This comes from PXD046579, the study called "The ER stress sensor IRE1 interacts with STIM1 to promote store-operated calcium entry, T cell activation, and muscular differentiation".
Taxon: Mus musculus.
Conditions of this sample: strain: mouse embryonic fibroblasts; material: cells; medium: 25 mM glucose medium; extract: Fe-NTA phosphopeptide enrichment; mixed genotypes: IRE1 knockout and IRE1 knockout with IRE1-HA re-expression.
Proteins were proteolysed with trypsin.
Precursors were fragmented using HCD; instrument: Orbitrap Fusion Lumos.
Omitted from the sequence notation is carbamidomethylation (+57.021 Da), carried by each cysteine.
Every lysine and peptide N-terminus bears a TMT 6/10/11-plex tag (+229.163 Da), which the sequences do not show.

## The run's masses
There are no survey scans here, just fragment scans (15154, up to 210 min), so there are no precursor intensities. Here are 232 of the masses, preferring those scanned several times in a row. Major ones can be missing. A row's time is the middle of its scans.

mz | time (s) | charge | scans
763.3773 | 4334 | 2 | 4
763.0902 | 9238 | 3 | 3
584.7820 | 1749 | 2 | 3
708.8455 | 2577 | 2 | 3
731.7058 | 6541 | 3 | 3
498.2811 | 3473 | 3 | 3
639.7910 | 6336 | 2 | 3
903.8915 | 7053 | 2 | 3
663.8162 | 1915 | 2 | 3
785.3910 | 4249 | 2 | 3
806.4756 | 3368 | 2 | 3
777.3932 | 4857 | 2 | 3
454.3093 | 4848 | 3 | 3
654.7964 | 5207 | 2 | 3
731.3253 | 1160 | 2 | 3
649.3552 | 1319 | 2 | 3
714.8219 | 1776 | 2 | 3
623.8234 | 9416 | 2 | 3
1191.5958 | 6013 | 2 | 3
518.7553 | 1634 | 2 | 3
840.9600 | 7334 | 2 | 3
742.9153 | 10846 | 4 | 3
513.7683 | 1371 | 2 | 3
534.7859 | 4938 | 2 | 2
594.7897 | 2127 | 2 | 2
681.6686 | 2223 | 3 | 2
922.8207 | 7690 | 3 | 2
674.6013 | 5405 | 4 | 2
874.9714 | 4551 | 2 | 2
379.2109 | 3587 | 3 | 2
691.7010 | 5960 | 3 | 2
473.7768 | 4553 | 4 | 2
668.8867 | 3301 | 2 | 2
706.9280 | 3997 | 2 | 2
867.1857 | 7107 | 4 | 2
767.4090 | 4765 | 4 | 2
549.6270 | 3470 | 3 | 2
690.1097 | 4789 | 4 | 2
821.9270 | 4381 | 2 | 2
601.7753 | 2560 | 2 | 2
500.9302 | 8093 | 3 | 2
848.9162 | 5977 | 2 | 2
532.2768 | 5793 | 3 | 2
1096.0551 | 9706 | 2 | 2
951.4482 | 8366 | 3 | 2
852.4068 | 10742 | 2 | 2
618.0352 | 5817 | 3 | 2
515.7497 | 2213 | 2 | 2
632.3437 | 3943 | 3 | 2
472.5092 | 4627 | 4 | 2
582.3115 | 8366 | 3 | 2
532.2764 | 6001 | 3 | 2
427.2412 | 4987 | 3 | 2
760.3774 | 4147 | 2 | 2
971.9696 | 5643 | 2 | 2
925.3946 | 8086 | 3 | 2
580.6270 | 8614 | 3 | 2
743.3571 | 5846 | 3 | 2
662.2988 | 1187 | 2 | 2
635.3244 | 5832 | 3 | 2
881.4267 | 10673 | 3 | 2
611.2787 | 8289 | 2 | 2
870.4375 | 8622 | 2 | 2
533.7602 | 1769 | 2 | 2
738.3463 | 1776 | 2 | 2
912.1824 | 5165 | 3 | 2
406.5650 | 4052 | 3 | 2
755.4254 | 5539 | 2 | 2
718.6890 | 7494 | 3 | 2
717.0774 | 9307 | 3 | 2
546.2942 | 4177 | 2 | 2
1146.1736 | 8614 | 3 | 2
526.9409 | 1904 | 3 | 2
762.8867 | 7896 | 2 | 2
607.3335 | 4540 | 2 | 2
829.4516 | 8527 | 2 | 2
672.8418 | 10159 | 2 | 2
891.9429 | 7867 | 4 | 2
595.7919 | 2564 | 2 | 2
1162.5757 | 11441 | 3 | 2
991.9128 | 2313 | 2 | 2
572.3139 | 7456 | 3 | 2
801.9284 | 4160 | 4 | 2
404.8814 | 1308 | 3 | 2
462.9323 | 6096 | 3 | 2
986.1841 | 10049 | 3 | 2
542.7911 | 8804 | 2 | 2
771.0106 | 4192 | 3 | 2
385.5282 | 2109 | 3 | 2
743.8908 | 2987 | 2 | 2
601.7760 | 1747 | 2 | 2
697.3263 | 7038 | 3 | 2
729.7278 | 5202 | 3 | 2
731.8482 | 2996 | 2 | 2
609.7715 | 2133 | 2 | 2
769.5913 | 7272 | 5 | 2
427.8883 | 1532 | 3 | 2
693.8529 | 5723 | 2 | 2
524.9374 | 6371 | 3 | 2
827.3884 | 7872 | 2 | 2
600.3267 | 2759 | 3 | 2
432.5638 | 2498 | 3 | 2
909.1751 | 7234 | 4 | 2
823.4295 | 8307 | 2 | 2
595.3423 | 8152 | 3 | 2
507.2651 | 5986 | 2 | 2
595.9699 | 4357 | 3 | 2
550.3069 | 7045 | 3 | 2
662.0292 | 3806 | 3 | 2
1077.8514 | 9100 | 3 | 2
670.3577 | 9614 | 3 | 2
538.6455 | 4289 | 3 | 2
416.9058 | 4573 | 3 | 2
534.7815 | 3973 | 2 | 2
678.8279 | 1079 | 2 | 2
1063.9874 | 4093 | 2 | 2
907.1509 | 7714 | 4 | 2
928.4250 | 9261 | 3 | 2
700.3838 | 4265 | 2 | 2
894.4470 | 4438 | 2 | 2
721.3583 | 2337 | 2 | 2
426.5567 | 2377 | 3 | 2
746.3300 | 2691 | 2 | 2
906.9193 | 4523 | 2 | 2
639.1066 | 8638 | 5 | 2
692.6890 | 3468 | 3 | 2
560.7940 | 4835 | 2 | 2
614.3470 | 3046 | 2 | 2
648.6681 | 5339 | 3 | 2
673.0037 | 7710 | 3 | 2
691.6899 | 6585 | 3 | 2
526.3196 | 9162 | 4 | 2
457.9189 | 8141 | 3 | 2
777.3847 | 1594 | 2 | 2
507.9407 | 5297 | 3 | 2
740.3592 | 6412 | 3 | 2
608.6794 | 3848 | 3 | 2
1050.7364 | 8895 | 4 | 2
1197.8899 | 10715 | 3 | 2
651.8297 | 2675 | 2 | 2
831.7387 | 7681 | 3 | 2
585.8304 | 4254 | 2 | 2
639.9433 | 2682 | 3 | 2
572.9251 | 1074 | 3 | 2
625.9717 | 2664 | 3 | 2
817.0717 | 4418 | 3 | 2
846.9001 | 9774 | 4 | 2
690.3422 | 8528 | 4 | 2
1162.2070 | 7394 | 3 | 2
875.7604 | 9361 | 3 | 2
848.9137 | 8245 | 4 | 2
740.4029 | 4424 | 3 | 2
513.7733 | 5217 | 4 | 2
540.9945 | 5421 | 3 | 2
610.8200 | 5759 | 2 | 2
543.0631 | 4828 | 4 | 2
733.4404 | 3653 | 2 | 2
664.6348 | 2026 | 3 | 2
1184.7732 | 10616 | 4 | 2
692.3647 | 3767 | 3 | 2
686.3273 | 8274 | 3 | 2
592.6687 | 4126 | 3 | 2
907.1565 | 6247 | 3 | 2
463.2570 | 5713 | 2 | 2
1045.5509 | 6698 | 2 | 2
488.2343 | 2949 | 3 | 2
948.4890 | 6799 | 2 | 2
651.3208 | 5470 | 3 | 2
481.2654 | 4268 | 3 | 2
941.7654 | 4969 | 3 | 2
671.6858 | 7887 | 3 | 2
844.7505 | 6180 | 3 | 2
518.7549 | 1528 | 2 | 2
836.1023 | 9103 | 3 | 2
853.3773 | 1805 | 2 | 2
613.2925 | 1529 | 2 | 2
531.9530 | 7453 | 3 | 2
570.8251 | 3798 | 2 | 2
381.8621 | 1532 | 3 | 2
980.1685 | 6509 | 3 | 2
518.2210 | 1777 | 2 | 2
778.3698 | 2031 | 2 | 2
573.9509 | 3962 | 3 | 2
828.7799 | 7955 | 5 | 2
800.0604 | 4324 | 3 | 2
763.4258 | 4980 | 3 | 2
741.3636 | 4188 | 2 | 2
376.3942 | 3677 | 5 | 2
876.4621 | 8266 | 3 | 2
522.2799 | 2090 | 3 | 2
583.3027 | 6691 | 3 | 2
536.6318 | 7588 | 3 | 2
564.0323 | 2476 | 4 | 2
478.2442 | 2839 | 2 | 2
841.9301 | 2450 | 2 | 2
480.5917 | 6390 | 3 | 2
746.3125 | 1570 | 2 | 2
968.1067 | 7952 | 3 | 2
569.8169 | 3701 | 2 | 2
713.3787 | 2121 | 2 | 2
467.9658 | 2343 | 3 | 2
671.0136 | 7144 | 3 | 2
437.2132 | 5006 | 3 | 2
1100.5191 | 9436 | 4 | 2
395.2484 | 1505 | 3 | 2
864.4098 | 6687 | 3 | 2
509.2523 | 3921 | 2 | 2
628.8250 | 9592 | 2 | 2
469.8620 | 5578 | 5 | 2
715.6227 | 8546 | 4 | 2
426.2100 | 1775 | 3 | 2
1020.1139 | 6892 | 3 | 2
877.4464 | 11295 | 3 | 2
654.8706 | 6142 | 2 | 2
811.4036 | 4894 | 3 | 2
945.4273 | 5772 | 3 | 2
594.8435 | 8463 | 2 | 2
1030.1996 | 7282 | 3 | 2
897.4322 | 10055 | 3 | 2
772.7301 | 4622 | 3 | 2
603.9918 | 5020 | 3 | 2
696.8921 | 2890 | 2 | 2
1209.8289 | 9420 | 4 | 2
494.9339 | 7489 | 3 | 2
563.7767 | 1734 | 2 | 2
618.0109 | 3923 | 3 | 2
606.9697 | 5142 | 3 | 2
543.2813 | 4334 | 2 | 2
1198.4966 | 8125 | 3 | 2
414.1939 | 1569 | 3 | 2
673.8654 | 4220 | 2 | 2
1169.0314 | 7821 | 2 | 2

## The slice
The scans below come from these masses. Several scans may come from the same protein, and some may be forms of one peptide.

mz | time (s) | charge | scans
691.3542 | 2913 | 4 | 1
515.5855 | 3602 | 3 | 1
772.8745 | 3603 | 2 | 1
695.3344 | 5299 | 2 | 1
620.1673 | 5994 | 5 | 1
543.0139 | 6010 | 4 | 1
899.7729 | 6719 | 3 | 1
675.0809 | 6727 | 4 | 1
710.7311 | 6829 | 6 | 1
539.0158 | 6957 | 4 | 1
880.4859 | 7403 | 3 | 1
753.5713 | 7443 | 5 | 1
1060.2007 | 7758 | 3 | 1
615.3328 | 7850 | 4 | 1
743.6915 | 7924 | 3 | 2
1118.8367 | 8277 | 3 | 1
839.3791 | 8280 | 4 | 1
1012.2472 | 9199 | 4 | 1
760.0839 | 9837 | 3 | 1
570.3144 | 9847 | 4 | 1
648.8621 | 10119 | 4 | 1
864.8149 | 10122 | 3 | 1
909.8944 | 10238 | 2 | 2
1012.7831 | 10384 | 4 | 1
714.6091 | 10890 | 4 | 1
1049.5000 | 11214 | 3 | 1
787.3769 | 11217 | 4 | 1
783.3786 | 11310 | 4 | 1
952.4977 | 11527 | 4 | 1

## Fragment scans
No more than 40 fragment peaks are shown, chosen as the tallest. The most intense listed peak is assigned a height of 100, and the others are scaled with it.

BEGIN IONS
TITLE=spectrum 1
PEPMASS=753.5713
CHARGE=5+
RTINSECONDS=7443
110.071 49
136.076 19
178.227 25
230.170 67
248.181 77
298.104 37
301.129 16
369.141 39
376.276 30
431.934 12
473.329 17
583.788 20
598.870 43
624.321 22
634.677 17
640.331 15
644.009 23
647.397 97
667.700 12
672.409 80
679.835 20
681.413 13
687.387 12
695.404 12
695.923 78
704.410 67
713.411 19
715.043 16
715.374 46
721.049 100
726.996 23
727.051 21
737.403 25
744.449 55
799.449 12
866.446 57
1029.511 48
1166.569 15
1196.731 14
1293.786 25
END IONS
Candidates, best first:
1. SYSGIEYHLYHYDHDS[Phospho]PPPPQQTPLRK, probability 65%
2. SYSGIEYHLY[Phospho]HYDHDSPPPPQQTPLRK, probability 10%
3. SYSGIEYHLYHY[Phospho]DHDSPPPPQQTPLRK, probability 10%
The fragments leave the site open.
From: Peregrin (Brpf1, B2RRD7)
Peak labels, taking the likeliest candidate:
m/z 376.28: y1
m/z 1196.73: y8
m/z 598.87: y8++
m/z 1293.79: y9
m/z 647.40: y9++
m/z 431.93: y9+++
m/z 695.92: y10++
m/z 744.45: y11++
m/z 624.32: b4
m/z 737.40: b5
m/z 866.45: b6
m/z 1029.51: b7
m/z 1166.57: b8
m/z 583.79: b8++
m/z 640.33: b9++
m/z 301.13: int. YH
m/z 110.07: imm H
m/z 136.08: imm Y
m/z 230.17: intact tag

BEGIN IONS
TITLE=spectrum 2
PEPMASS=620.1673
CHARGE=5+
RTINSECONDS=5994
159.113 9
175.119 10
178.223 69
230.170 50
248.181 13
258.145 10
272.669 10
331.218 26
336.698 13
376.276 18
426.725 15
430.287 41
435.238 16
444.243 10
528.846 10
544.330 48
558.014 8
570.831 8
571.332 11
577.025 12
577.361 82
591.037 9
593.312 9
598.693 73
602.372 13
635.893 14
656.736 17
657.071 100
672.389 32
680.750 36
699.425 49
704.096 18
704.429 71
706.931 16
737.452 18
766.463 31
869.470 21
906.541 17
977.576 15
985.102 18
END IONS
Candidates, best first:
1. TVNQQSVAAPTVKEEKPPEK, probability 99%
From: Protein PRRC2C (Prrc2c, Q3TLH4)
Peak labels:
m/z 376.28: y1
m/z 602.37: y3
m/z 699.43: y4
m/z 528.85: y5++
m/z 558.01: y8+++
m/z 591.04: y9+++
m/z 985.10: y11++
m/z 657.07: y11+++
m/z 680.75: y12+++
m/z 704.43: y13+++
m/z 737.45: y14+++
m/z 766.46: y15+++
m/z 331.22: b1
m/z 430.29: b2
m/z 544.33: b3
m/z 672.39: b4
m/z 869.47: b6-H2O
m/z 258.15: int. SVA
m/z 230.17: intact tag

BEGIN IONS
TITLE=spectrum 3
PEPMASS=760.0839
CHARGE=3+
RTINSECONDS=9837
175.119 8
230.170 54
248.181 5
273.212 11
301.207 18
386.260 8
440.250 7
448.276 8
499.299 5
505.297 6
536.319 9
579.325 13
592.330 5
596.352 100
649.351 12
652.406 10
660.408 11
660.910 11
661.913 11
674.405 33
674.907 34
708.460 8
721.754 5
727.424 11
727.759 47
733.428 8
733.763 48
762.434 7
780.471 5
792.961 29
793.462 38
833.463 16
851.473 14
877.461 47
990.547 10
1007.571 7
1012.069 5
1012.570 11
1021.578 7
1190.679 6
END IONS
Candidates, best first:
1. AFGSGIDIKPGT[Phospho]PPIGGR, probability 99%
From: Protein PRRC2C (Prrc2c, Q3TLH4)
Peak labels:
m/z 175.12: y1
m/z 499.30: y5
m/z 596.35: y6
m/z 301.21: b1
m/z 448.28: b2
m/z 505.30: b3
m/z 592.33: b4
m/z 649.35: b5
m/z 762.43: b6
m/z 877.46: b7
m/z 990.55: b8
m/z 674.41: b9++
m/z 579.33: y6-NH3
m/z 833.46: y9-H3PO4
m/z 652.41: y11-H3PO4++
m/z 792.96: b12-H3PO4++
m/z 273.21: a1
m/z 727.42: prec-H3PO4+++
m/z 230.17: intact tag
m/z 674.91: b9++ isotope
m/z 793.46: b12-H3PO4++ isotope

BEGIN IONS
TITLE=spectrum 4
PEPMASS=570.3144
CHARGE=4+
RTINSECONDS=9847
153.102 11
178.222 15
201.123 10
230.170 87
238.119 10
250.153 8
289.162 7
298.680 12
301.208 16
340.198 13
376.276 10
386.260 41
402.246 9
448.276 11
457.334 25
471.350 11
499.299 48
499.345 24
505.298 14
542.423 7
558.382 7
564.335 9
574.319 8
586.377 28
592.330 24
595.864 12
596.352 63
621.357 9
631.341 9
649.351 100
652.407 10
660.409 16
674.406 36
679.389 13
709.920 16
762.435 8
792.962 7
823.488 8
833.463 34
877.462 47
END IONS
Same neutral mass as scan 3, in a different charge state and at about the same time. Shared peaks include scan 3's b3, b4, b5, b6, b7, b9++, y5 and y6.
Candidates, best first:
1. AFGSGIDIKPGT[Phospho]PPIGGR, probability 99%
From: Protein PRRC2C (Prrc2c, Q3TLH4)
Peak labels:
m/z 289.16: y3
m/z 402.25: y4
m/z 499.30: y5
m/z 250.15: y5++
m/z 596.35: y6
m/z 298.68: y6++
m/z 301.21: b1
m/z 448.28: b2
m/z 505.30: b3
m/z 592.33: b4
m/z 649.35: b5
m/z 762.44: b6
m/z 877.46: b7
m/z 674.41: b9++
m/z 679.39: y7-H3PO4
m/z 340.20: y7-H3PO4++
m/z 833.46: y9-H3PO4
m/z 595.86: y10-H3PO4++
m/z 652.41: y11-H3PO4++
m/z 709.92: y12-H3PO4++
m/z 574.32: b4-H2O
m/z 631.34: b5-H2O
m/z 792.96: b12-H3PO4++
m/z 564.34: a4
m/z 621.36: a5
m/z 471.35: int. IK
m/z 586.38: int. DIK
m/z 230.17: intact tag

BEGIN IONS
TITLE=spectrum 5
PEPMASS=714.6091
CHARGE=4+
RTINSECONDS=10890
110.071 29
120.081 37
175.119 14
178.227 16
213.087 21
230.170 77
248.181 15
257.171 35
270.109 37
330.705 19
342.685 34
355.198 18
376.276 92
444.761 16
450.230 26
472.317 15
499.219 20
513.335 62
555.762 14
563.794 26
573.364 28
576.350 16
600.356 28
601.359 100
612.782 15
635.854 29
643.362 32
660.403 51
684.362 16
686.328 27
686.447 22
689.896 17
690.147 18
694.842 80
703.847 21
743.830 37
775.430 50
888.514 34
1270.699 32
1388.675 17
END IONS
Candidates, best first:
1. RGGS[Phospho]DTNLNFDVPDGILDFHK, probability 95%
From: Transmembrane and coiled-coil domain protein 3 (Tmcc3, Q8R310)
Peak labels:
m/z 376.28: y1
m/z 513.34: y2
m/z 257.17: y2++
m/z 660.40: y3
m/z 330.71: y3++
m/z 775.43: y4
m/z 888.51: y5
m/z 444.76: y5++
m/z 1270.70: y9
m/z 635.85: y9++
m/z 499.22: b7++
m/z 555.76: b8++
m/z 612.78: b9++
m/z 743.83: b11++
m/z 684.36: b5-H3PO4
m/z 342.69: b5-H3PO4++
m/z 450.23: b7-H3PO4++
m/z 563.79: b9-H3PO4++
m/z 1388.68: b11-H3PO4
m/z 694.84: b11-H3PO4++
m/z 472.32: a3
m/z 213.09: int. PD
m/z 270.11: int. PDG
m/z 110.07: imm H
m/z 120.08: imm F
m/z 230.17: intact tag

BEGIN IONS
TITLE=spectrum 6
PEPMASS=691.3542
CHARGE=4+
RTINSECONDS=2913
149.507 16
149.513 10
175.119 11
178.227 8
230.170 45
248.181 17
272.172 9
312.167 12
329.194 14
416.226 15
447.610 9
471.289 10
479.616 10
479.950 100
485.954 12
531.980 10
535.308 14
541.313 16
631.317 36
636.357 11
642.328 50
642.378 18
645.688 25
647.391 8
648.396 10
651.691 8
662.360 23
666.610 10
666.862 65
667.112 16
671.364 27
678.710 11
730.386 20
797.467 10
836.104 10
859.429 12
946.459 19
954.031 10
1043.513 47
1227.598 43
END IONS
Candidates, best first:
1. QSRPANKQS[Phospho]PSPSEVSQSPGR, probability 70%
2. QS[Phospho]RPANKQSPSPSEVSQSPGR, probability 15%
The fragments leave the site open.
From: Peregrin (Brpf1, B2RRD7)
Peak labels, taking the likeliest candidate:
m/z 175.12: y1
m/z 329.19: y3
m/z 416.23: y4
m/z 631.32: y6
m/z 730.39: y7
m/z 859.43: y8
m/z 946.46: y9
m/z 1043.51: y10
m/z 1227.60: y12
m/z 312.17: y3-NH3
m/z 666.86: prec-H3PO4++++
m/z 230.17: intact tag
m/z 667.11: prec-H3PO4++++ isotope

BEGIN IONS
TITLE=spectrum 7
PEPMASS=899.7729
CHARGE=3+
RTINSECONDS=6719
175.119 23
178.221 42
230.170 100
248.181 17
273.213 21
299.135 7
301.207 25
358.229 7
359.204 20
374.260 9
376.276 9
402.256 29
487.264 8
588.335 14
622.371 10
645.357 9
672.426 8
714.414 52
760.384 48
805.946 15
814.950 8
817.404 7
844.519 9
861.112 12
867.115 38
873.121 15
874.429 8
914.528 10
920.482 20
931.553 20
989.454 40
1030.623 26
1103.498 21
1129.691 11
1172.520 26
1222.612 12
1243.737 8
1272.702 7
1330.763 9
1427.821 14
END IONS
Candidates, best first:
1. ATWGDGGDNS[Phospho]PSNVVSKQPSR, probability 99%
From: Synaptosomal-associated protein 23 (Snap23, O09044)
Peak labels:
m/z 175.12: y1
m/z 359.20: y3
m/z 487.26: y4
m/z 844.52: y5
m/z 931.55: y6
m/z 1030.62: y7
m/z 1129.69: y8
m/z 1243.74: y9
m/z 622.37: y9++
m/z 1330.76: y10
m/z 1427.82: y11
m/z 714.41: y11++
m/z 301.21: b1
m/z 402.26: b2
m/z 588.34: b3
m/z 645.36: b4
m/z 760.38: b5
m/z 817.40: b6
m/z 874.43: b7
m/z 989.45: b8
m/z 1103.50: b9
m/z 914.53: y6-NH3
m/z 805.95: y13-H3PO4++
m/z 920.48: y16-H3PO4++
m/z 1172.52: b10-H3PO4
m/z 273.21: a1
m/z 374.26: a2
m/z 867.12: prec-H3PO4+++
m/z 299.14: int. PSN
m/z 672.43: int. VSKQ
m/z 230.17: intact tag

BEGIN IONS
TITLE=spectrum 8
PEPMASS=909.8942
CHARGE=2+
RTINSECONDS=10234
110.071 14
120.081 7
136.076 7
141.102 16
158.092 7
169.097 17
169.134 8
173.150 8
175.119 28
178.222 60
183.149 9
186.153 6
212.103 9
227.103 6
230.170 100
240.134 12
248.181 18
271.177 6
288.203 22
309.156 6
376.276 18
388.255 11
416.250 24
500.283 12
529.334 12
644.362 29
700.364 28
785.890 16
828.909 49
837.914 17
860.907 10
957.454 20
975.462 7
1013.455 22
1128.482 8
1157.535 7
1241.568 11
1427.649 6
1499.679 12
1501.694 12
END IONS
Candidates, best first:
1. WLDES[Phospho]DAEM[Oxidation]ELR, probability 99%
From: Very-long-chain (3R)-3-hydroxyacyl-CoA dehydratase 3 (Hacd3, Q8K2C9)
Peak labels:
m/z 175.12: y1
m/z 288.20: y2
m/z 416.25: b1
m/z 529.33: b2
m/z 644.36: b3
m/z 158.09: y1-NH3
m/z 271.18: y2-NH3
m/z 500.28: y4-CH4SO
m/z 700.36: y6-CH4SO
m/z 957.45: b6-H3PO4
m/z 1157.54: b8-H3PO4
m/z 388.26: a1
m/z 860.91: prec-H3PO4++
m/z 230.17: intact tag

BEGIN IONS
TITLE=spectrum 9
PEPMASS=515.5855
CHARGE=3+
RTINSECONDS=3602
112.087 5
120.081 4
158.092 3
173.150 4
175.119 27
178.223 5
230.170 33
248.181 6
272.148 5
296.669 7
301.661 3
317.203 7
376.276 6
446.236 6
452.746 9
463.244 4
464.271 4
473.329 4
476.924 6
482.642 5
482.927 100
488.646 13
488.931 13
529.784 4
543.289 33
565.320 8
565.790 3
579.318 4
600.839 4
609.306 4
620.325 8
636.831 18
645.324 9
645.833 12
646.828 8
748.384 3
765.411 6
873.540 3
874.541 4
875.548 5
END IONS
Candidates, best first:
1. SFSS[Phospho]QRPGVDR, probability 55%
2. SFS[Phospho]SQRPGVDR, probability 45%
The fragments leave the site open.
From: Protein PRRC2C (Prrc2c, Q3TLH4)
Peak labels, taking the likeliest candidate:
m/z 175.12: y1
m/z 446.24: y4
m/z 543.29: y5
m/z 272.15: y5++
m/z 317.20: b1
m/z 464.27: b2
m/z 158.09: y1-NH3
m/z 565.79: y10-H3PO4++
m/z 620.33: b4-H3PO4
m/z 748.38: b5-H3PO4
m/z 452.75: b6-H3PO4++
m/z 529.78: b8-H3PO4++
m/z 579.32: b9-H3PO4++
m/z 636.83: b10-H3PO4++
m/z 482.93: prec-H3PO4+++
m/z 112.09: imm R-NH3
m/z 120.08: imm F
m/z 230.17: intact tag

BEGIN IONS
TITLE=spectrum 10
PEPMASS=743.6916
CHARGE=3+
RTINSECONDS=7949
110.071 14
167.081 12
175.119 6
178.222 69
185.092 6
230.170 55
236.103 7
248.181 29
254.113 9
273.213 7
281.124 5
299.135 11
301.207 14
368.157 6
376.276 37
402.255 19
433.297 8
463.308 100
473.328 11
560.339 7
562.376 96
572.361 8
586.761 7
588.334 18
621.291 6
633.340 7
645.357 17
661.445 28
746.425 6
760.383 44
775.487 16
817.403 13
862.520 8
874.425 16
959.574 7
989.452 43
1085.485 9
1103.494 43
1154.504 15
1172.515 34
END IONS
Against scan 7, the neutral mass is about 468.24 Da lighter. Recurring here: that scan's b2, b3, b4, b5, b6, b7, b8 and b9. Shifted by that mass: scan 7's y5 to 376.28 (y1 here), y6 to 463.31 (y2 here), y7 to 562.38 (y3 here), y8 to 661.45 (y4 here), y9 to 775.49 (y5 here).
Candidates, best first:
1. ATWGDGGDNS[Phospho]PSNVVSK, probability 99%
From: Synaptosomal-associated protein 23 (Snap23, O09044)
Peak labels:
m/z 376.28: y1
m/z 463.31: y2
m/z 562.38: y3
m/z 661.45: y4
m/z 775.49: y5
m/z 862.52: y6
m/z 959.57: y7
m/z 301.21: b1
m/z 402.26: b2
m/z 588.33: b3
m/z 645.36: b4
m/z 760.38: b5
m/z 817.40: b6
m/z 874.43: b7
m/z 989.45: b8
m/z 1103.49: b9
m/z 1085.49: b9-H2O
m/z 1172.52: b10-H3PO4
m/z 273.21: a1
m/z 560.34: a3
m/z 167.08: int. PS-H2O
m/z 185.09: int. PS
m/z 281.12: int. PSN-H2O
m/z 299.14: int. PSN
m/z 230.17: intact tag

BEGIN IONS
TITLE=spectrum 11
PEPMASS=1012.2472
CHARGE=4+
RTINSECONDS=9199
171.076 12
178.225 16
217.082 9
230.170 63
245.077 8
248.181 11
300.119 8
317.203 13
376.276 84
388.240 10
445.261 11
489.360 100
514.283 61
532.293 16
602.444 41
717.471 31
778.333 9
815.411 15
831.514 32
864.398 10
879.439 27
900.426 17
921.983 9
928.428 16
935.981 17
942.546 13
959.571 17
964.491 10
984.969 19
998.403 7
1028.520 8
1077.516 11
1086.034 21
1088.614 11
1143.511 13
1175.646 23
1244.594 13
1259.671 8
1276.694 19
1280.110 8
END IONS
Candidates, best first:
1. SAGS[Phospho]PSSDQDEKQLGQDESTAITSEQNDILK, probability 40%
2. SAGSPS[Phospho]SDQDEKQLGQDESTAITSEQNDILK, probability 40%
3. SAGSPSS[Phospho]DQDEKQLGQDESTAITSEQNDILK, probability 15%
The fragments leave the site open.
From: Protein PRRC2C (Prrc2c, Q3TLH4)
Peak labels, taking the likeliest candidate:
m/z 376.28: y1
m/z 489.36: y2
m/z 602.44: y3
m/z 717.47: y4
m/z 831.51: y5
m/z 959.57: y6
m/z 1088.61: y7
m/z 1175.65: y8
m/z 1276.69: y9
m/z 317.20: b1
m/z 388.24: b2
m/z 445.26: b3
m/z 998.40: b8
m/z 864.40: b12++
m/z 928.43: b13++
m/z 984.97: b14++
m/z 1077.52: b16++
m/z 942.55: y6-NH3
m/z 1259.67: y9-NH3
m/z 514.28: b4-H3PO4
m/z 778.33: b6-H2O
m/z 900.43: b8-H3PO4
m/z 1143.51: b10-H3PO4
m/z 815.41: b12-H3PO4++
m/z 879.44: b13-H3PO4++
m/z 935.98: b14-H3PO4++
m/z 964.49: b15-H3PO4++
m/z 1028.52: b16-H3PO4++
m/z 1086.03: b17-H3PO4++
m/z 1244.59: b20-H3PO4++
m/z 1280.11: b21-H3PO4++
m/z 217.08: int. ES
m/z 245.08: int. DE
m/z 230.17: intact tag

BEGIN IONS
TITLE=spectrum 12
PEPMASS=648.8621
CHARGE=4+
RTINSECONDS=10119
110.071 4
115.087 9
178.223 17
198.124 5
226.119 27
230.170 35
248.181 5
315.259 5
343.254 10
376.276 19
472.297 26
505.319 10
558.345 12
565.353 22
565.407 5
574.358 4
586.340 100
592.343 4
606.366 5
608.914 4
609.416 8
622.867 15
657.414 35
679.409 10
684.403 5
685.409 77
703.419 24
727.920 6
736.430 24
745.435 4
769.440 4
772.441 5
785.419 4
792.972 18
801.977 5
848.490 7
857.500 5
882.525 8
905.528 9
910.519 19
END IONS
Candidates, best first:
1. LENVPQLNLDKS[Phospho]PTEK, probability 99%
From: Poly(ADP-ribose) glycohydrolase (Parg, O88622)
Peak labels:
m/z 376.28: y1
m/z 505.32: y2
m/z 606.37: y3
m/z 703.42: y4
m/z 785.42: y9++
m/z 343.25: b1
m/z 472.30: b2
m/z 586.34: b3
m/z 685.41: b4
m/z 910.52: b6
m/z 772.44: y5-H3PO4
m/z 565.35: y6-H3PO4++
m/z 622.87: y7-H3PO4++
m/z 679.41: y8-H3PO4++
m/z 736.43: y9-H3PO4++
m/z 792.97: y10-H3PO4++
m/z 905.53: y12-H3PO4++
m/z 315.26: a1
m/z 558.35: a3
m/z 657.41: a4
m/z 882.53: a6
m/z 198.12: int. PQ-CO
m/z 226.12: int. PQ
m/z 230.17: intact tag

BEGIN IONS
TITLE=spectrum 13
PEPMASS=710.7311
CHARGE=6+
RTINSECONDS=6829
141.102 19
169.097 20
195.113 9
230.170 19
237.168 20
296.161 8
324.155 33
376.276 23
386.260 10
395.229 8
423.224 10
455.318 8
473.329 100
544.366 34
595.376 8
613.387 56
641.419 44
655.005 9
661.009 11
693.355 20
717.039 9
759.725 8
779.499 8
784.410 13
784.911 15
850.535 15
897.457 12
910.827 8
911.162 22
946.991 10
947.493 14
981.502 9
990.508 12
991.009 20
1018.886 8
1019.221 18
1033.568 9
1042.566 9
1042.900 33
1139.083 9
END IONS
Candidates, best first:
1. QEQHEEEKAPEVSPAQPKPGVAAPPEVAPAPK, probability 90%
From: Protein PRRC2C (Prrc2c, Q3TLH4)
Peak labels:
m/z 376.28: y1
m/z 473.33: y2
m/z 237.17: y2++
m/z 544.37: y3
m/z 641.42: y4
m/z 784.41: b9++
m/z 897.46: b11++
m/z 946.99: b12++
m/z 990.51: b13++
m/z 910.83: b18+++
m/z 1018.89: b22+++
m/z 1042.57: b23+++
m/z 455.32: y2-H2O
m/z 981.50: b13-H2O++
m/z 141.10: int. AP-CO
m/z 169.10: int. AP
m/z 195.11: int. PP
m/z 324.16: int. PPE
m/z 423.22: int. PPEV
m/z 779.50: int. PKPGVA
m/z 230.17: intact tag
m/z 784.91: b9++ isotope
m/z 911.16: b18+++ isotope
m/z 947.49: b12++ isotope
m/z 991.01: b13++ isotope
m/z 1019.22: b22+++ isotope

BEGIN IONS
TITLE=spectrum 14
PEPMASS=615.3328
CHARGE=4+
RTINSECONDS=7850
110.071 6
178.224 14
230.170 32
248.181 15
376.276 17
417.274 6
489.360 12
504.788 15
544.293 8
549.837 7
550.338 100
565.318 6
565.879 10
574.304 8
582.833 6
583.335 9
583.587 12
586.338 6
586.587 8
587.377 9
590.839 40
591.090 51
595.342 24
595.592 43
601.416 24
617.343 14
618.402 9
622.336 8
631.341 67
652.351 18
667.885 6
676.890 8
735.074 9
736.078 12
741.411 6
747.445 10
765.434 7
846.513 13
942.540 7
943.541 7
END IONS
Candidates, best first:
1. TSFSLSRPSS[Phospho]PRVEELK, probability 98%
From: RNA exonuclease 1 homolog (Rexo1, Q7TT28)
Peak labels:
m/z 376.28: y1
m/z 489.36: y2
m/z 618.40: y3
m/z 747.45: y4
m/z 846.51: y5
m/z 550.34: y7++
m/z 565.32: b3
m/z 652.35: b4
m/z 765.43: b5
m/z 504.79: b7++
m/z 676.89: y10-H3PO4++
m/z 631.34: b10-H3PO4++
m/z 590.84: prec-H3PO4++++
m/z 230.17: intact tag
m/z 591.09: prec-H3PO4++++ isotope

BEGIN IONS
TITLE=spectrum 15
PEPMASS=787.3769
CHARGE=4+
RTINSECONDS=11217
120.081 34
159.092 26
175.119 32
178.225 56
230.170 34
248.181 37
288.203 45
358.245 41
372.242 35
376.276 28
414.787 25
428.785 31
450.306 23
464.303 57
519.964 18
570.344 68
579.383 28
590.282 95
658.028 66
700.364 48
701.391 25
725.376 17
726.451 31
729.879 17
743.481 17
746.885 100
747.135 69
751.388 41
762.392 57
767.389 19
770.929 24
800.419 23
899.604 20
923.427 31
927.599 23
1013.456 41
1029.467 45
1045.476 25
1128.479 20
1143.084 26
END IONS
Candidates, best first:
1. RPLFLAPDFDRWLDES[Phospho]DAEM[Oxidation]ELR, probability 90%
From: Very-long-chain (3R)-3-hydroxyacyl-CoA dehydratase 3 (Hacd3, Q8K2C9)
Peak labels:
m/z 175.12: y1
m/z 288.20: y2
m/z 743.48: b4
m/z 372.24: b4++
m/z 428.79: b5++
m/z 927.60: b6
m/z 464.30: b6++
m/z 570.34: b8++
m/z 701.39: b10++
m/z 519.96: b11+++
m/z 658.03: b14+++
m/z 700.36: y6-CH4SO
m/z 579.38: b3-NH3
m/z 726.45: b4-NH3
m/z 770.93: b11-NH3++
m/z 1143.08: b17-H3PO4++
m/z 899.60: a6
m/z 120.08: imm F
m/z 159.09: imm W
m/z 230.17: intact tag

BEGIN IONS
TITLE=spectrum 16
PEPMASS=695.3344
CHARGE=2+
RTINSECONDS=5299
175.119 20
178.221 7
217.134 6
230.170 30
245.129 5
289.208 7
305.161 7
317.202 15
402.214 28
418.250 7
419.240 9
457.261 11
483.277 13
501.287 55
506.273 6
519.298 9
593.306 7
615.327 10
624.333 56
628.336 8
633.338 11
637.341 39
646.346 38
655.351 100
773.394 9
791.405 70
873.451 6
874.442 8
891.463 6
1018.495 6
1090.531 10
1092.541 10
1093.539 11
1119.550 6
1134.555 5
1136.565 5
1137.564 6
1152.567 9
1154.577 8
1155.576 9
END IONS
Candidates, best first:
1. STT[Phospho]PTSSPFR, probability 95%
From: Protein PRRC2C (Prrc2c, Q3TLH4)
Peak labels:
m/z 175.12: y1
m/z 419.24: y3
m/z 506.27: y4
m/z 593.31: y5
m/z 791.41: y7
m/z 317.20: b1
m/z 418.25: b2
m/z 305.16: y2-NH3
m/z 402.21: y3-NH3
m/z 773.39: y7-H2O
m/z 874.44: y8-H3PO4
m/z 501.29: b3-H3PO4
m/z 873.45: b7-H3PO4
m/z 289.21: a1
m/z 646.35: prec-H3PO4++
m/z 217.13: int. PF-CO
m/z 245.13: int. PF
m/z 230.17: intact tag

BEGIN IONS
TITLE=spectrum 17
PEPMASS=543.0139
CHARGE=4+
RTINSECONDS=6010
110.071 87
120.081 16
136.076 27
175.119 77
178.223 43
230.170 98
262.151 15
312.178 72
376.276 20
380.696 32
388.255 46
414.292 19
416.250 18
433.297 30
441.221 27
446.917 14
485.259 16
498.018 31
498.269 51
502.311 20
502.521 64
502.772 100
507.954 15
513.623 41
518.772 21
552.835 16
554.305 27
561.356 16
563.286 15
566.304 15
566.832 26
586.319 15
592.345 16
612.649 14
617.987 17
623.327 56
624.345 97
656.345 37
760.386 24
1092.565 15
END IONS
Candidates, best first:
1. WM[Oxidation]FKEDHS[Phospho]LEHR, probability 99%
From: Gamma-aminobutyric acid receptor-associated protein-like 2 (Gabarapl2, P60521)
Peak labels:
m/z 175.12: y1
m/z 312.18: y2
m/z 441.22: y3
m/z 554.31: y4
m/z 416.25: b1
m/z 563.29: b2
m/z 656.35: b6++
m/z 623.33: y5-H3PO4
m/z 760.39: y6-H3PO4
m/z 380.70: y6-H3PO4++
m/z 388.26: a1
m/z 110.07: imm H
m/z 120.08: imm F
m/z 230.17: intact tag

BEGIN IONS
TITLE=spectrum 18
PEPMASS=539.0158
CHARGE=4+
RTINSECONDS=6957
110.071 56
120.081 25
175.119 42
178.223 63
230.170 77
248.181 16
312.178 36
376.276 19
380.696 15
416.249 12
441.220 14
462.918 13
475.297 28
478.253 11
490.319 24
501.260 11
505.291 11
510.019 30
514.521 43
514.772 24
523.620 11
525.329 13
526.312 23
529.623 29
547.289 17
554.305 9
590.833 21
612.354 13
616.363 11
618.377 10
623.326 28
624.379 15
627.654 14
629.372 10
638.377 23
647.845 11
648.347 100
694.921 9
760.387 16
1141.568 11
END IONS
Compared with scan 17, the neutral mass is about 15.99 Da lighter. Recurring here: that scan's b1, y1, y2, y3 and y4. Shifted by that mass, divided by the ion's charge: that scan's b2 to 547.29, b6++ to 648.35.
Candidates, best first:
1. WMFKEDHS[Phospho]LEHR, probability 99%
From: Gamma-aminobutyric acid receptor-associated protein-like 2 (Gabarapl2, P60521)
Peak labels:
m/z 175.12: y1
m/z 312.18: y2
m/z 441.22: y3
m/z 554.31: y4
m/z 416.25: b1
m/z 547.29: b2
m/z 526.31: b4++
m/z 590.83: b5++
m/z 648.35: b6++
m/z 478.25: b7+++
m/z 623.33: y5-H3PO4
m/z 760.39: y6-H3PO4
m/z 380.70: y6-H3PO4++
m/z 514.52: prec-H3PO4++++
m/z 110.07: imm H
m/z 120.08: imm F
m/z 230.17: intact tag
m/z 514.77: prec-H3PO4++++ isotope

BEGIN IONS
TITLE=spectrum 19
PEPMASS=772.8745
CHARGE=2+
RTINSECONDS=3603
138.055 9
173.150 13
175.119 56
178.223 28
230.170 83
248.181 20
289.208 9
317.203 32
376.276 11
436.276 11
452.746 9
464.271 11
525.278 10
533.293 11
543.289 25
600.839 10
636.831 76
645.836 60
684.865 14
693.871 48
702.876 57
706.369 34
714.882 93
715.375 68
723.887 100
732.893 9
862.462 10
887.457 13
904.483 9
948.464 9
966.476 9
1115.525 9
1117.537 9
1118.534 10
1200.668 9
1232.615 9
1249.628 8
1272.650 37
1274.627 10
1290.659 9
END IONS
Candidates, best first:
1. SFS[Phospho]SQRPGVDR, probability 60%
2. SFSS[Phospho]QRPGVDR, probability 40%
The fragments leave the site open.
From: Protein PRRC2C (Prrc2c, Q3TLH4)
Peak labels, taking the likeliest candidate:
m/z 175.12: y1
m/z 543.29: y5
m/z 317.20: b1
m/z 464.27: b2
m/z 525.28: y5-H2O
m/z 533.29: b3-H3PO4
m/z 904.48: b6-H3PO4
m/z 452.75: b6-H3PO4++
m/z 1272.65: b10-H3PO4
m/z 636.83: b10-H3PO4++
m/z 289.21: a1
m/z 436.28: a2
m/z 723.89: prec-H3PO4++
m/z 230.17: intact tag

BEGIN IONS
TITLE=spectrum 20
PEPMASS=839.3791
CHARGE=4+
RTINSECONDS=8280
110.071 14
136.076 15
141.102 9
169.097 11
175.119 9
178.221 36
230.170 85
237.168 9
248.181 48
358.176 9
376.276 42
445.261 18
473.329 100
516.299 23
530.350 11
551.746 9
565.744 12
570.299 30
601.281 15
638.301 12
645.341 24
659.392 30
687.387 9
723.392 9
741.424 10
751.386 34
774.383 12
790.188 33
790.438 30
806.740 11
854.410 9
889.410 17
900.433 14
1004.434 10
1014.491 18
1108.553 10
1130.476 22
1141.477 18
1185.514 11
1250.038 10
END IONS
Candidates, best first:
1. SGAAEEDDS[Phospho]GVEVYYREGEDEVGEPK, probability 99%
From: Protein RRP5 homolog (Pdcd11, Q6NS46)
Peak labels:
m/z 376.28: y1
m/z 473.33: y2
m/z 237.17: y2++
m/z 659.39: y4
m/z 900.43: y13++
m/z 1014.49: y15++
m/z 445.26: b3
m/z 516.30: b4
m/z 645.34: b5
m/z 774.38: b6
m/z 889.41: b7
m/z 1004.43: b8
m/z 1130.48: b10-H3PO4
m/z 1185.51: b20-H3PO4++
m/z 1250.04: b21-H3PO4++
m/z 136.08: imm Y
m/z 230.17: intact tag

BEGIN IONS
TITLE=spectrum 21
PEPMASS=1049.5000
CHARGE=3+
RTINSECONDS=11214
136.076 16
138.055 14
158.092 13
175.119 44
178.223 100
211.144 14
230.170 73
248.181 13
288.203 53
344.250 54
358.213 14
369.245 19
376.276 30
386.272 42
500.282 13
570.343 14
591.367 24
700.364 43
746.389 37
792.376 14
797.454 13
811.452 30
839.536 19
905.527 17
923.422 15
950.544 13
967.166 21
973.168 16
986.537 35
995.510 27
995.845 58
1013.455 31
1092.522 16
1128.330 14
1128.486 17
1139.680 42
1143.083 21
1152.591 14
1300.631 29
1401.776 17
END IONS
The same neutral mass as scan 15, in a different charge state and at about the same time. Shared peaks include that scan's b8++, y1 and y2.
Candidates, best first:
1. RPLFLAPDFDRWLDES[Phospho]DAEM[Oxidation]ELR, probability 90%
From: Very-long-chain (3R)-3-hydroxyacyl-CoA dehydratase 3 (Hacd3, Q8K2C9)
Peak labels:
m/z 175.12: y1
m/z 288.20: y2
m/z 386.27: b1
m/z 1139.68: b8
m/z 570.34: b8++
m/z 1401.78: b10
m/z 986.54: b14++
m/z 158.09: y1-NH3
m/z 500.28: y4-CH4SO
m/z 700.36: y6-CH4SO
m/z 839.54: b5-NH3
m/z 1143.08: b17-H3PO4++
m/z 358.21: int. PLF
m/z 230.17: intact tag

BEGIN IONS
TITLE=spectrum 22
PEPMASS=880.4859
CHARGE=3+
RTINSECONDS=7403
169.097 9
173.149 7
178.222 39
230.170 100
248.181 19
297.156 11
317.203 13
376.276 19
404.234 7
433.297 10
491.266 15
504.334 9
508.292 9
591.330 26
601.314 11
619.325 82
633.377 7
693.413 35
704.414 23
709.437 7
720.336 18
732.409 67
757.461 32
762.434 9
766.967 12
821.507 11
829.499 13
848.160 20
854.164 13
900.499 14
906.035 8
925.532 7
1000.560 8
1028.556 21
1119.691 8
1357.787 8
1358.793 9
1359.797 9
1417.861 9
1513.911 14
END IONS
Candidates, best first:
1. SSSQIPAQPPVTKS[Phospho]PYGK, probability 99%
From: Protein PRRC2C (Prrc2c, Q3TLH4)
Peak labels:
m/z 376.28: y1
m/z 433.30: y2
m/z 693.41: y4
m/z 317.20: b1
m/z 404.23: b2
m/z 491.27: b3
m/z 619.33: b4
m/z 732.41: b5
m/z 900.50: b7
m/z 1028.56: b8
m/z 762.43: y5-H3PO4
m/z 1119.69: y6-H3PO4
m/z 1513.91: y10-H3PO4
m/z 757.46: y10-H3PO4++
m/z 601.31: b4-H2O
m/z 591.33: a4
m/z 704.41: a5
m/z 1000.56: a8
m/z 169.10: int. PA
m/z 297.16: int. PAQ
m/z 230.17: intact tag

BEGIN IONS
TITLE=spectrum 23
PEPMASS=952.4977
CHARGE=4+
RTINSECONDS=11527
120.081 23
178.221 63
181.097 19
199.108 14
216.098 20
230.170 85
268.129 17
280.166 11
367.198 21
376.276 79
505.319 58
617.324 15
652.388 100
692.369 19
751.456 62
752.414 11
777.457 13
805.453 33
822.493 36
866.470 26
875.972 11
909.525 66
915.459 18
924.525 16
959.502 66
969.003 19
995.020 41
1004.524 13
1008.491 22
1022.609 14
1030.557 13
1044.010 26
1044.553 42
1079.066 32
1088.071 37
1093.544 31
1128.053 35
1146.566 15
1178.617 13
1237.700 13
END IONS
Candidates, best first:
1. FNGS[Phospho]TEALDKLDADAVSPTVSQLSAVFEK, probability 80%
2. FNGST[Phospho]EALDKLDADAVSPTVSQLSAVFEK, probability 20%
The fragments leave the site open.
From: Neurabin-2 (Ppp1r9b, Q6R891)
Peak labels, taking the likeliest candidate:
m/z 376.28: y1
m/z 505.32: y2
m/z 652.39: y3
m/z 751.46: y4
m/z 822.49: y5
m/z 909.53: y6
m/z 1022.61: y7
m/z 1237.70: y9
m/z 915.46: b12++
m/z 1008.49: b14++
m/z 1044.01: b15++
m/z 1093.54: b16++
m/z 617.32: b4-H3PO4
m/z 1146.57: b9-H3PO4
m/z 752.41: b10-H3PO4++
m/z 866.47: b12-H3PO4++
m/z 959.50: b14-H3PO4++
m/z 995.02: b15-H3PO4++
m/z 1044.55: b16-H3PO4++
m/z 1088.07: b17-H3PO4++
m/z 1128.05: b17-H2O++
m/z 181.10: int. PT-H2O
m/z 199.11: int. PT
m/z 216.10: int. SQ
m/z 120.08: imm F
m/z 230.17: intact tag

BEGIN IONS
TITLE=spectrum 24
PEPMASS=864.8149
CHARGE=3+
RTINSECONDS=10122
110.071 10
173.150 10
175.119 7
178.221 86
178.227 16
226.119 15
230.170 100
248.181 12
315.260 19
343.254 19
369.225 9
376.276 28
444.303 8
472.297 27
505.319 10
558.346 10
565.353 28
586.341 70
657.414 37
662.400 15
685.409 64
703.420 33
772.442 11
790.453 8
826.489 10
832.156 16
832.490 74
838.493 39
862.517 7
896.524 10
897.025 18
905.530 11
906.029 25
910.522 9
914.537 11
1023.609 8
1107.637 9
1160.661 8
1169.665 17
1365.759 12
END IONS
Same neutral mass as scan 12, at another charge and at about the same time. Shared peaks include scan 12's b1, b2, b3, b4, b6, y1, y2 and y4.
Candidates, best first:
1. LENVPQLNLDKS[Phospho]PTEK, probability 99%
From: Poly(ADP-ribose) glycohydrolase (Parg, O88622)
Peak labels:
m/z 376.28: y1
m/z 505.32: y2
m/z 703.42: y4
m/z 343.25: b1
m/z 472.30: b2
m/z 586.34: b3
m/z 685.41: b4
m/z 910.52: b6
m/z 1023.61: b7
m/z 1365.76: b10
m/z 772.44: y5-H3PO4
m/z 565.35: y6-H3PO4++
m/z 905.53: y12-H3PO4++
m/z 896.52: b12-H3PO4++
m/z 315.26: a1
m/z 444.30: a2
m/z 558.35: a3
m/z 657.41: a4
m/z 832.16: prec-H3PO4+++
m/z 226.12: int. PQ
m/z 230.17: intact tag
m/z 897.03: b12-H3PO4++ isotope

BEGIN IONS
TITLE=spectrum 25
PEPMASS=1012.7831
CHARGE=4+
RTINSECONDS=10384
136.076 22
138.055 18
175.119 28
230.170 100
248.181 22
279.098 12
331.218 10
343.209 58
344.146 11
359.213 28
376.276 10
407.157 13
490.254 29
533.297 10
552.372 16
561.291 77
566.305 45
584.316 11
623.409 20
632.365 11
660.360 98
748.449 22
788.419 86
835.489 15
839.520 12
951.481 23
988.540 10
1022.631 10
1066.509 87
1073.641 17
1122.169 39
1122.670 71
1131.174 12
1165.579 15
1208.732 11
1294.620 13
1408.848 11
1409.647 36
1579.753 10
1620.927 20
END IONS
Candidates, best first:
1. EMAVQYDVEDLGQPPKAPDTVSVVKPGS[Phospho]PAR, probability 98%
From: RNA exonuclease 1 homolog (Rexo1, Q7TT28)
Peak labels:
m/z 175.12: y1
m/z 343.21: y3
m/z 359.21: b1
m/z 490.25: b2
m/z 561.29: b3
m/z 660.36: b4
m/z 788.42: b5
m/z 951.48: b6
m/z 1066.51: b7
m/z 1165.58: b8
m/z 1294.62: b9
m/z 1409.65: b10
m/z 1579.75: b12
m/z 566.31: y6-H3PO4
m/z 1022.63: y8-H3PO4
m/z 1208.73: y10-H3PO4
m/z 1408.85: y12-H3PO4
m/z 1620.93: y14-H3PO4
m/z 1073.64: y17-H3PO4++
m/z 1122.17: y18-H3PO4++
m/z 331.22: a1
m/z 533.30: a3
m/z 632.37: a4
m/z 279.10: int. YD
m/z 344.15: int. DVE
m/z 407.16: int. QYD
m/z 552.37: int. PPK
m/z 623.41: int. PPKA
m/z 835.49: int. PPKAPD
m/z 136.08: imm Y
m/z 230.17: intact tag
m/z 1122.67: y18-H3PO4++ isotope

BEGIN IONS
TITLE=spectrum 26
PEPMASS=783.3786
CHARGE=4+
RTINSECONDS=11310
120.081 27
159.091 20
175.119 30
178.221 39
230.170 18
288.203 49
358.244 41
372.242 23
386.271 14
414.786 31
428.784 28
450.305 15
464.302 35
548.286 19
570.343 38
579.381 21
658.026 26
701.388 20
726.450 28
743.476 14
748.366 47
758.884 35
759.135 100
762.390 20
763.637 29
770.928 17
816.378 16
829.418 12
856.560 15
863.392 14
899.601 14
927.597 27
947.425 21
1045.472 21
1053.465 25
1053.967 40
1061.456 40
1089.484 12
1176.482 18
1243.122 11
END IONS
Against scan 21, this peptide measures about 15.99 Da lighter. Recurring here: scan 21's b1, b8++, y1 and y2.
Candidates, best first:
1. RPLFLAPDFDRWLDES[Phospho]DAEMELR, probability 99%
From: Very-long-chain (3R)-3-hydroxyacyl-CoA dehydratase 3 (Hacd3, Q8K2C9)
Peak labels:
m/z 175.12: y1
m/z 288.20: y2
m/z 548.29: y4
m/z 748.37: y6
m/z 863.39: y7
m/z 386.27: b1
m/z 743.48: b4
m/z 372.24: b4++
m/z 856.56: b5
m/z 428.78: b5++
m/z 927.60: b6
m/z 464.30: b6++
m/z 570.34: b8++
m/z 701.39: b10++
m/z 658.03: b14+++
m/z 1061.46: y9-H3PO4
m/z 1176.48: y10-H3PO4
m/z 816.38: y13-H3PO4++
m/z 947.43: y15-H3PO4++
m/z 1053.47: y17-H3PO4++
m/z 579.38: b3-NH3
m/z 726.45: b4-NH3
m/z 770.93: b11-NH3++
m/z 1243.12: b19-H3PO4++
m/z 899.60: a6
m/z 758.88: prec-H3PO4++++
m/z 120.08: imm F
m/z 159.09: imm W
m/z 230.17: intact tag
m/z 759.14: prec-H3PO4++++ isotope
m/z 1053.97: y17-H3PO4++ isotope

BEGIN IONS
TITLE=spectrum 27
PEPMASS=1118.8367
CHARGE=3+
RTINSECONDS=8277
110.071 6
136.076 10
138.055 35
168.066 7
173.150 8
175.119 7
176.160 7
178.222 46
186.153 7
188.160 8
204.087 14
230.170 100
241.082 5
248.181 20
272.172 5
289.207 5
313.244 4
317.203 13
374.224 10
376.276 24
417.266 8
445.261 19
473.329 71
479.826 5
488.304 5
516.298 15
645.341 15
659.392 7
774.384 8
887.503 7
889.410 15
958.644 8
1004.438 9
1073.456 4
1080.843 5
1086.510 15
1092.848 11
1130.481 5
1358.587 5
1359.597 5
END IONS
The same neutral mass as scan 20, at another charge and at about the same time. Recurring here: that scan's b4, b5, b6, b7, b8, y1, y2 and y4.
Candidates, best first:
1. SGAAEEDDS[Phospho]GVEVYYREGEDEVGEPK, probability 90%
From: Protein RRP5 homolog (Pdcd11, Q6NS46)
Peak labels:
m/z 376.28: y1
m/z 473.33: y2
m/z 659.39: y4
m/z 887.50: y6
m/z 317.20: b1
m/z 374.22: b2
m/z 445.26: b3
m/z 516.30: b4
m/z 645.34: b5
m/z 774.38: b6
m/z 889.41: b7
m/z 1004.44: b8
m/z 1073.46: b9-H3PO4
m/z 1130.48: b10-H3PO4
m/z 1358.59: b12-H3PO4
m/z 289.21: a1
m/z 417.27: a3
m/z 488.30: a4
m/z 136.08: imm Y
m/z 230.17: intact tag
m/z 1359.60: b12-H3PO4 isotope

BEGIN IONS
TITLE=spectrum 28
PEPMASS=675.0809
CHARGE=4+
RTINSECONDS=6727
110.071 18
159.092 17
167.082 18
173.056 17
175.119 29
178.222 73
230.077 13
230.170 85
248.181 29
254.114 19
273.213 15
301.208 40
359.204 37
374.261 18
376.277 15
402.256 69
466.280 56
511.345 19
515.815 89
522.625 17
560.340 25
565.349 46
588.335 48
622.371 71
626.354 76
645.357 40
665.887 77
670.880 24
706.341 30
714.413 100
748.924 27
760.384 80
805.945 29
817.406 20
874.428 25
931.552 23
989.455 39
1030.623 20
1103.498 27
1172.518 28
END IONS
Same neutral mass as scan 7, in a different charge state and at about the same time. Recurring here: that scan's b8, b9, y1, y3, y6, y7, y9++ and y11++.
Candidates, best first:
1. ATWGDGGDNS[Phospho]PSNVVSKQPSR, probability 99%
From: Synaptosomal-associated protein 23 (Snap23, O09044)
Peak labels:
m/z 175.12: y1
m/z 359.20: y3
m/z 931.55: y6
m/z 466.28: y6++
m/z 1030.62: y7
m/z 515.82: y7++
m/z 565.35: y8++
m/z 622.37: y9++
m/z 665.89: y10++
m/z 714.41: y11++
m/z 301.21: b1
m/z 402.26: b2
m/z 588.34: b3
m/z 645.36: b4
m/z 760.38: b5
m/z 817.41: b6
m/z 874.43: b7
m/z 989.46: b8
m/z 1103.50: b9
m/z 748.92: y12-H3PO4++
m/z 805.95: y13-H3PO4++
m/z 1172.52: b10-H3PO4
m/z 273.21: a1
m/z 374.26: a2
m/z 560.34: a3
m/z 173.06: int. GD
m/z 230.08: int. DN
m/z 159.09: imm W
m/z 230.17: intact tag

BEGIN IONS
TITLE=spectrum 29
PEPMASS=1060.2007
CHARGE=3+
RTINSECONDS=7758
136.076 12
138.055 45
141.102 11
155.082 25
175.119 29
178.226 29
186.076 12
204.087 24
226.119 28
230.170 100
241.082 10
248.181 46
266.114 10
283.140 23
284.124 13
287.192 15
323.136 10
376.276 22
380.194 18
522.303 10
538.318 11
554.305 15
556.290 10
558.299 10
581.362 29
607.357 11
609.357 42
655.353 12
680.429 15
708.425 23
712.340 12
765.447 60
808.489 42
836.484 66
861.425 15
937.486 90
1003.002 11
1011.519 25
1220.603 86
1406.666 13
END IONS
Candidates, best first:
1. GPPGAVGAPGPQGFQGPAGEPGEPGQTGPAGPR, probability 90%
From: Collagen alpha-2(I) chain (Col1a2, Q01149)
Peak labels:
m/z 175.12: y1
m/z 554.31: y6
m/z 655.35: y7
m/z 937.49: y10
m/z 1220.60: y13
m/z 1406.67: y15
m/z 287.19: b1
m/z 538.32: b4
m/z 609.36: b5
m/z 708.43: b6
m/z 765.45: b7
m/z 836.48: b8
m/z 581.36: a5
m/z 680.43: a6
m/z 808.49: a8
m/z 155.08: int. PG
m/z 226.12: int. PQ
m/z 266.11: int. GEP-H2O
m/z 283.14: int. GPQ
m/z 284.12: int. GEP
m/z 380.19: int. PGPQ
m/z 230.17: intact tag

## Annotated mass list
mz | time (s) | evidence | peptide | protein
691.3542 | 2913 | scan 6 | QSRPANKQS[Phospho]PSPSEVSQSPGR (site uncertain) | Brpf1
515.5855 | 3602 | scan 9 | SFSS[Phospho]QRPGVDR (site uncertain) | Prrc2c
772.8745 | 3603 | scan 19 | SFS[Phospho]SQRPGVDR (site uncertain) | Prrc2c
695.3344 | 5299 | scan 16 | STT[Phospho]PTSSPFR | Prrc2c
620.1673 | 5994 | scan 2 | TVNQQSVAAPTVKEEKPPEK | Prrc2c
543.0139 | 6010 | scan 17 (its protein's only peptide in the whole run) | WM[Oxidation]FKEDHS[Phospho]LEHR | Gabarapl2 (rests on one peptide)
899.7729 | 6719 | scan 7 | ATWGDGGDNS[Phospho]PSNVVSKQPSR | Snap23
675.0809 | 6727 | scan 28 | ATWGDGGDNS[Phospho]PSNVVSKQPSR | Snap23
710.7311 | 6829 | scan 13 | QEQHEEEKAPEVSPAQPKPGVAAPPEVAPAPK | Prrc2c
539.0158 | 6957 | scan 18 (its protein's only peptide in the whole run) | WMFKEDHS[Phospho]LEHR | Gabarapl2 (rests on one peptide)
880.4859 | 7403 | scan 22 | SSSQIPAQPPVTKS[Phospho]PYGK | Prrc2c
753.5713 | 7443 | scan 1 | SYSGIEYHLYHYDHDS[Phospho]PPPPQQTPLRK (site uncertain) | Brpf1
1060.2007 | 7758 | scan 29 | GPPGAVGAPGPQGFQGPAGEPGEPGQTGPAGPR | Col1a2
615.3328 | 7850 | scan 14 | TSFSLSRPSS[Phospho]PRVEELK | Rexo1
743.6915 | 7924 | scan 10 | ATWGDGGDNS[Phospho]PSNVVSK | Snap23
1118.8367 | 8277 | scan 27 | SGAAEEDDS[Phospho]GVEVYYREGEDEVGEPK | Pdcd11
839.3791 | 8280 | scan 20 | SGAAEEDDS[Phospho]GVEVYYREGEDEVGEPK | Pdcd11
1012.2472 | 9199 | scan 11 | SAGS[Phospho]PSSDQDEKQLGQDESTAITSEQNDILK (site uncertain) | Prrc2c
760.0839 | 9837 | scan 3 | AFGSGIDIKPGT[Phospho]PPIGGR | Prrc2c
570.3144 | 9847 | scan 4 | AFGSGIDIKPGT[Phospho]PPIGGR | Prrc2c
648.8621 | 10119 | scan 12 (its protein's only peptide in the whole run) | LENVPQLNLDKS[Phospho]PTEK | Parg (rests on one peptide)
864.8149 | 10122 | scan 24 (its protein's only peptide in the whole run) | LENVPQLNLDKS[Phospho]PTEK | Parg (rests on one peptide)
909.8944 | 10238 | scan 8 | WLDES[Phospho]DAEM[Oxidation]ELR | Hacd3
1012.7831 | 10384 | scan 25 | EMAVQYDVEDLGQPPKAPDTVSVVKPGS[Phospho]PAR | Rexo1
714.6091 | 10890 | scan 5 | RGGS[Phospho]DTNLNFDVPDGILDFHK | Tmcc3
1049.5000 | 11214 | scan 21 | RPLFLAPDFDRWLDES[Phospho]DAEM[Oxidation]ELR | Hacd3
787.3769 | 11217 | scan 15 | RPLFLAPDFDRWLDES[Phospho]DAEM[Oxidation]ELR | Hacd3
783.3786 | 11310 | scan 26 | RPLFLAPDFDRWLDES[Phospho]DAEMELR | Hacd3
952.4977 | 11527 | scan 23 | FNGS[Phospho]TEALDKLDADAVSPTVSQLSAVFEK (site uncertain) | Ppp1r9b

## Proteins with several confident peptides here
- Scans 1 and 6: 2 peptides of Peregrin (Brpf1, B2RRD7). These scans cover residues 34-60 and 67-87 of its 1212 residues.
- Scans 2, 3, 4, 9, 11, 13, 16, 19 and 22: 7 peptides of Protein PRRC2C (Prrc2c, Q3TLH4). These scans cover residues 90-121, 186-216, 376-393, 1094-1113, 1514-1524 and 2614-2641 of its 2846 residues.
- Scans 7, 10 and 28: 2 peptides of Synaptosomal-associated protein 23 (Snap23, O09044). These scans cover residues 101-121 of its 210 residues.
- Scans 8, 15, 21 and 26: 2 peptides of Very-long-chain (3R)-3-hydroxyacyl-CoA dehydratase 3 (Hacd3, Q8K2C9). These scans cover residues 99-121 of its 362 residues.
- Scans 14 and 25: 2 peptides of RNA exonuclease 1 homolog (Rexo1, Q7TT28). These scans cover residues 326-356 and 897-913 of its 1213 residues.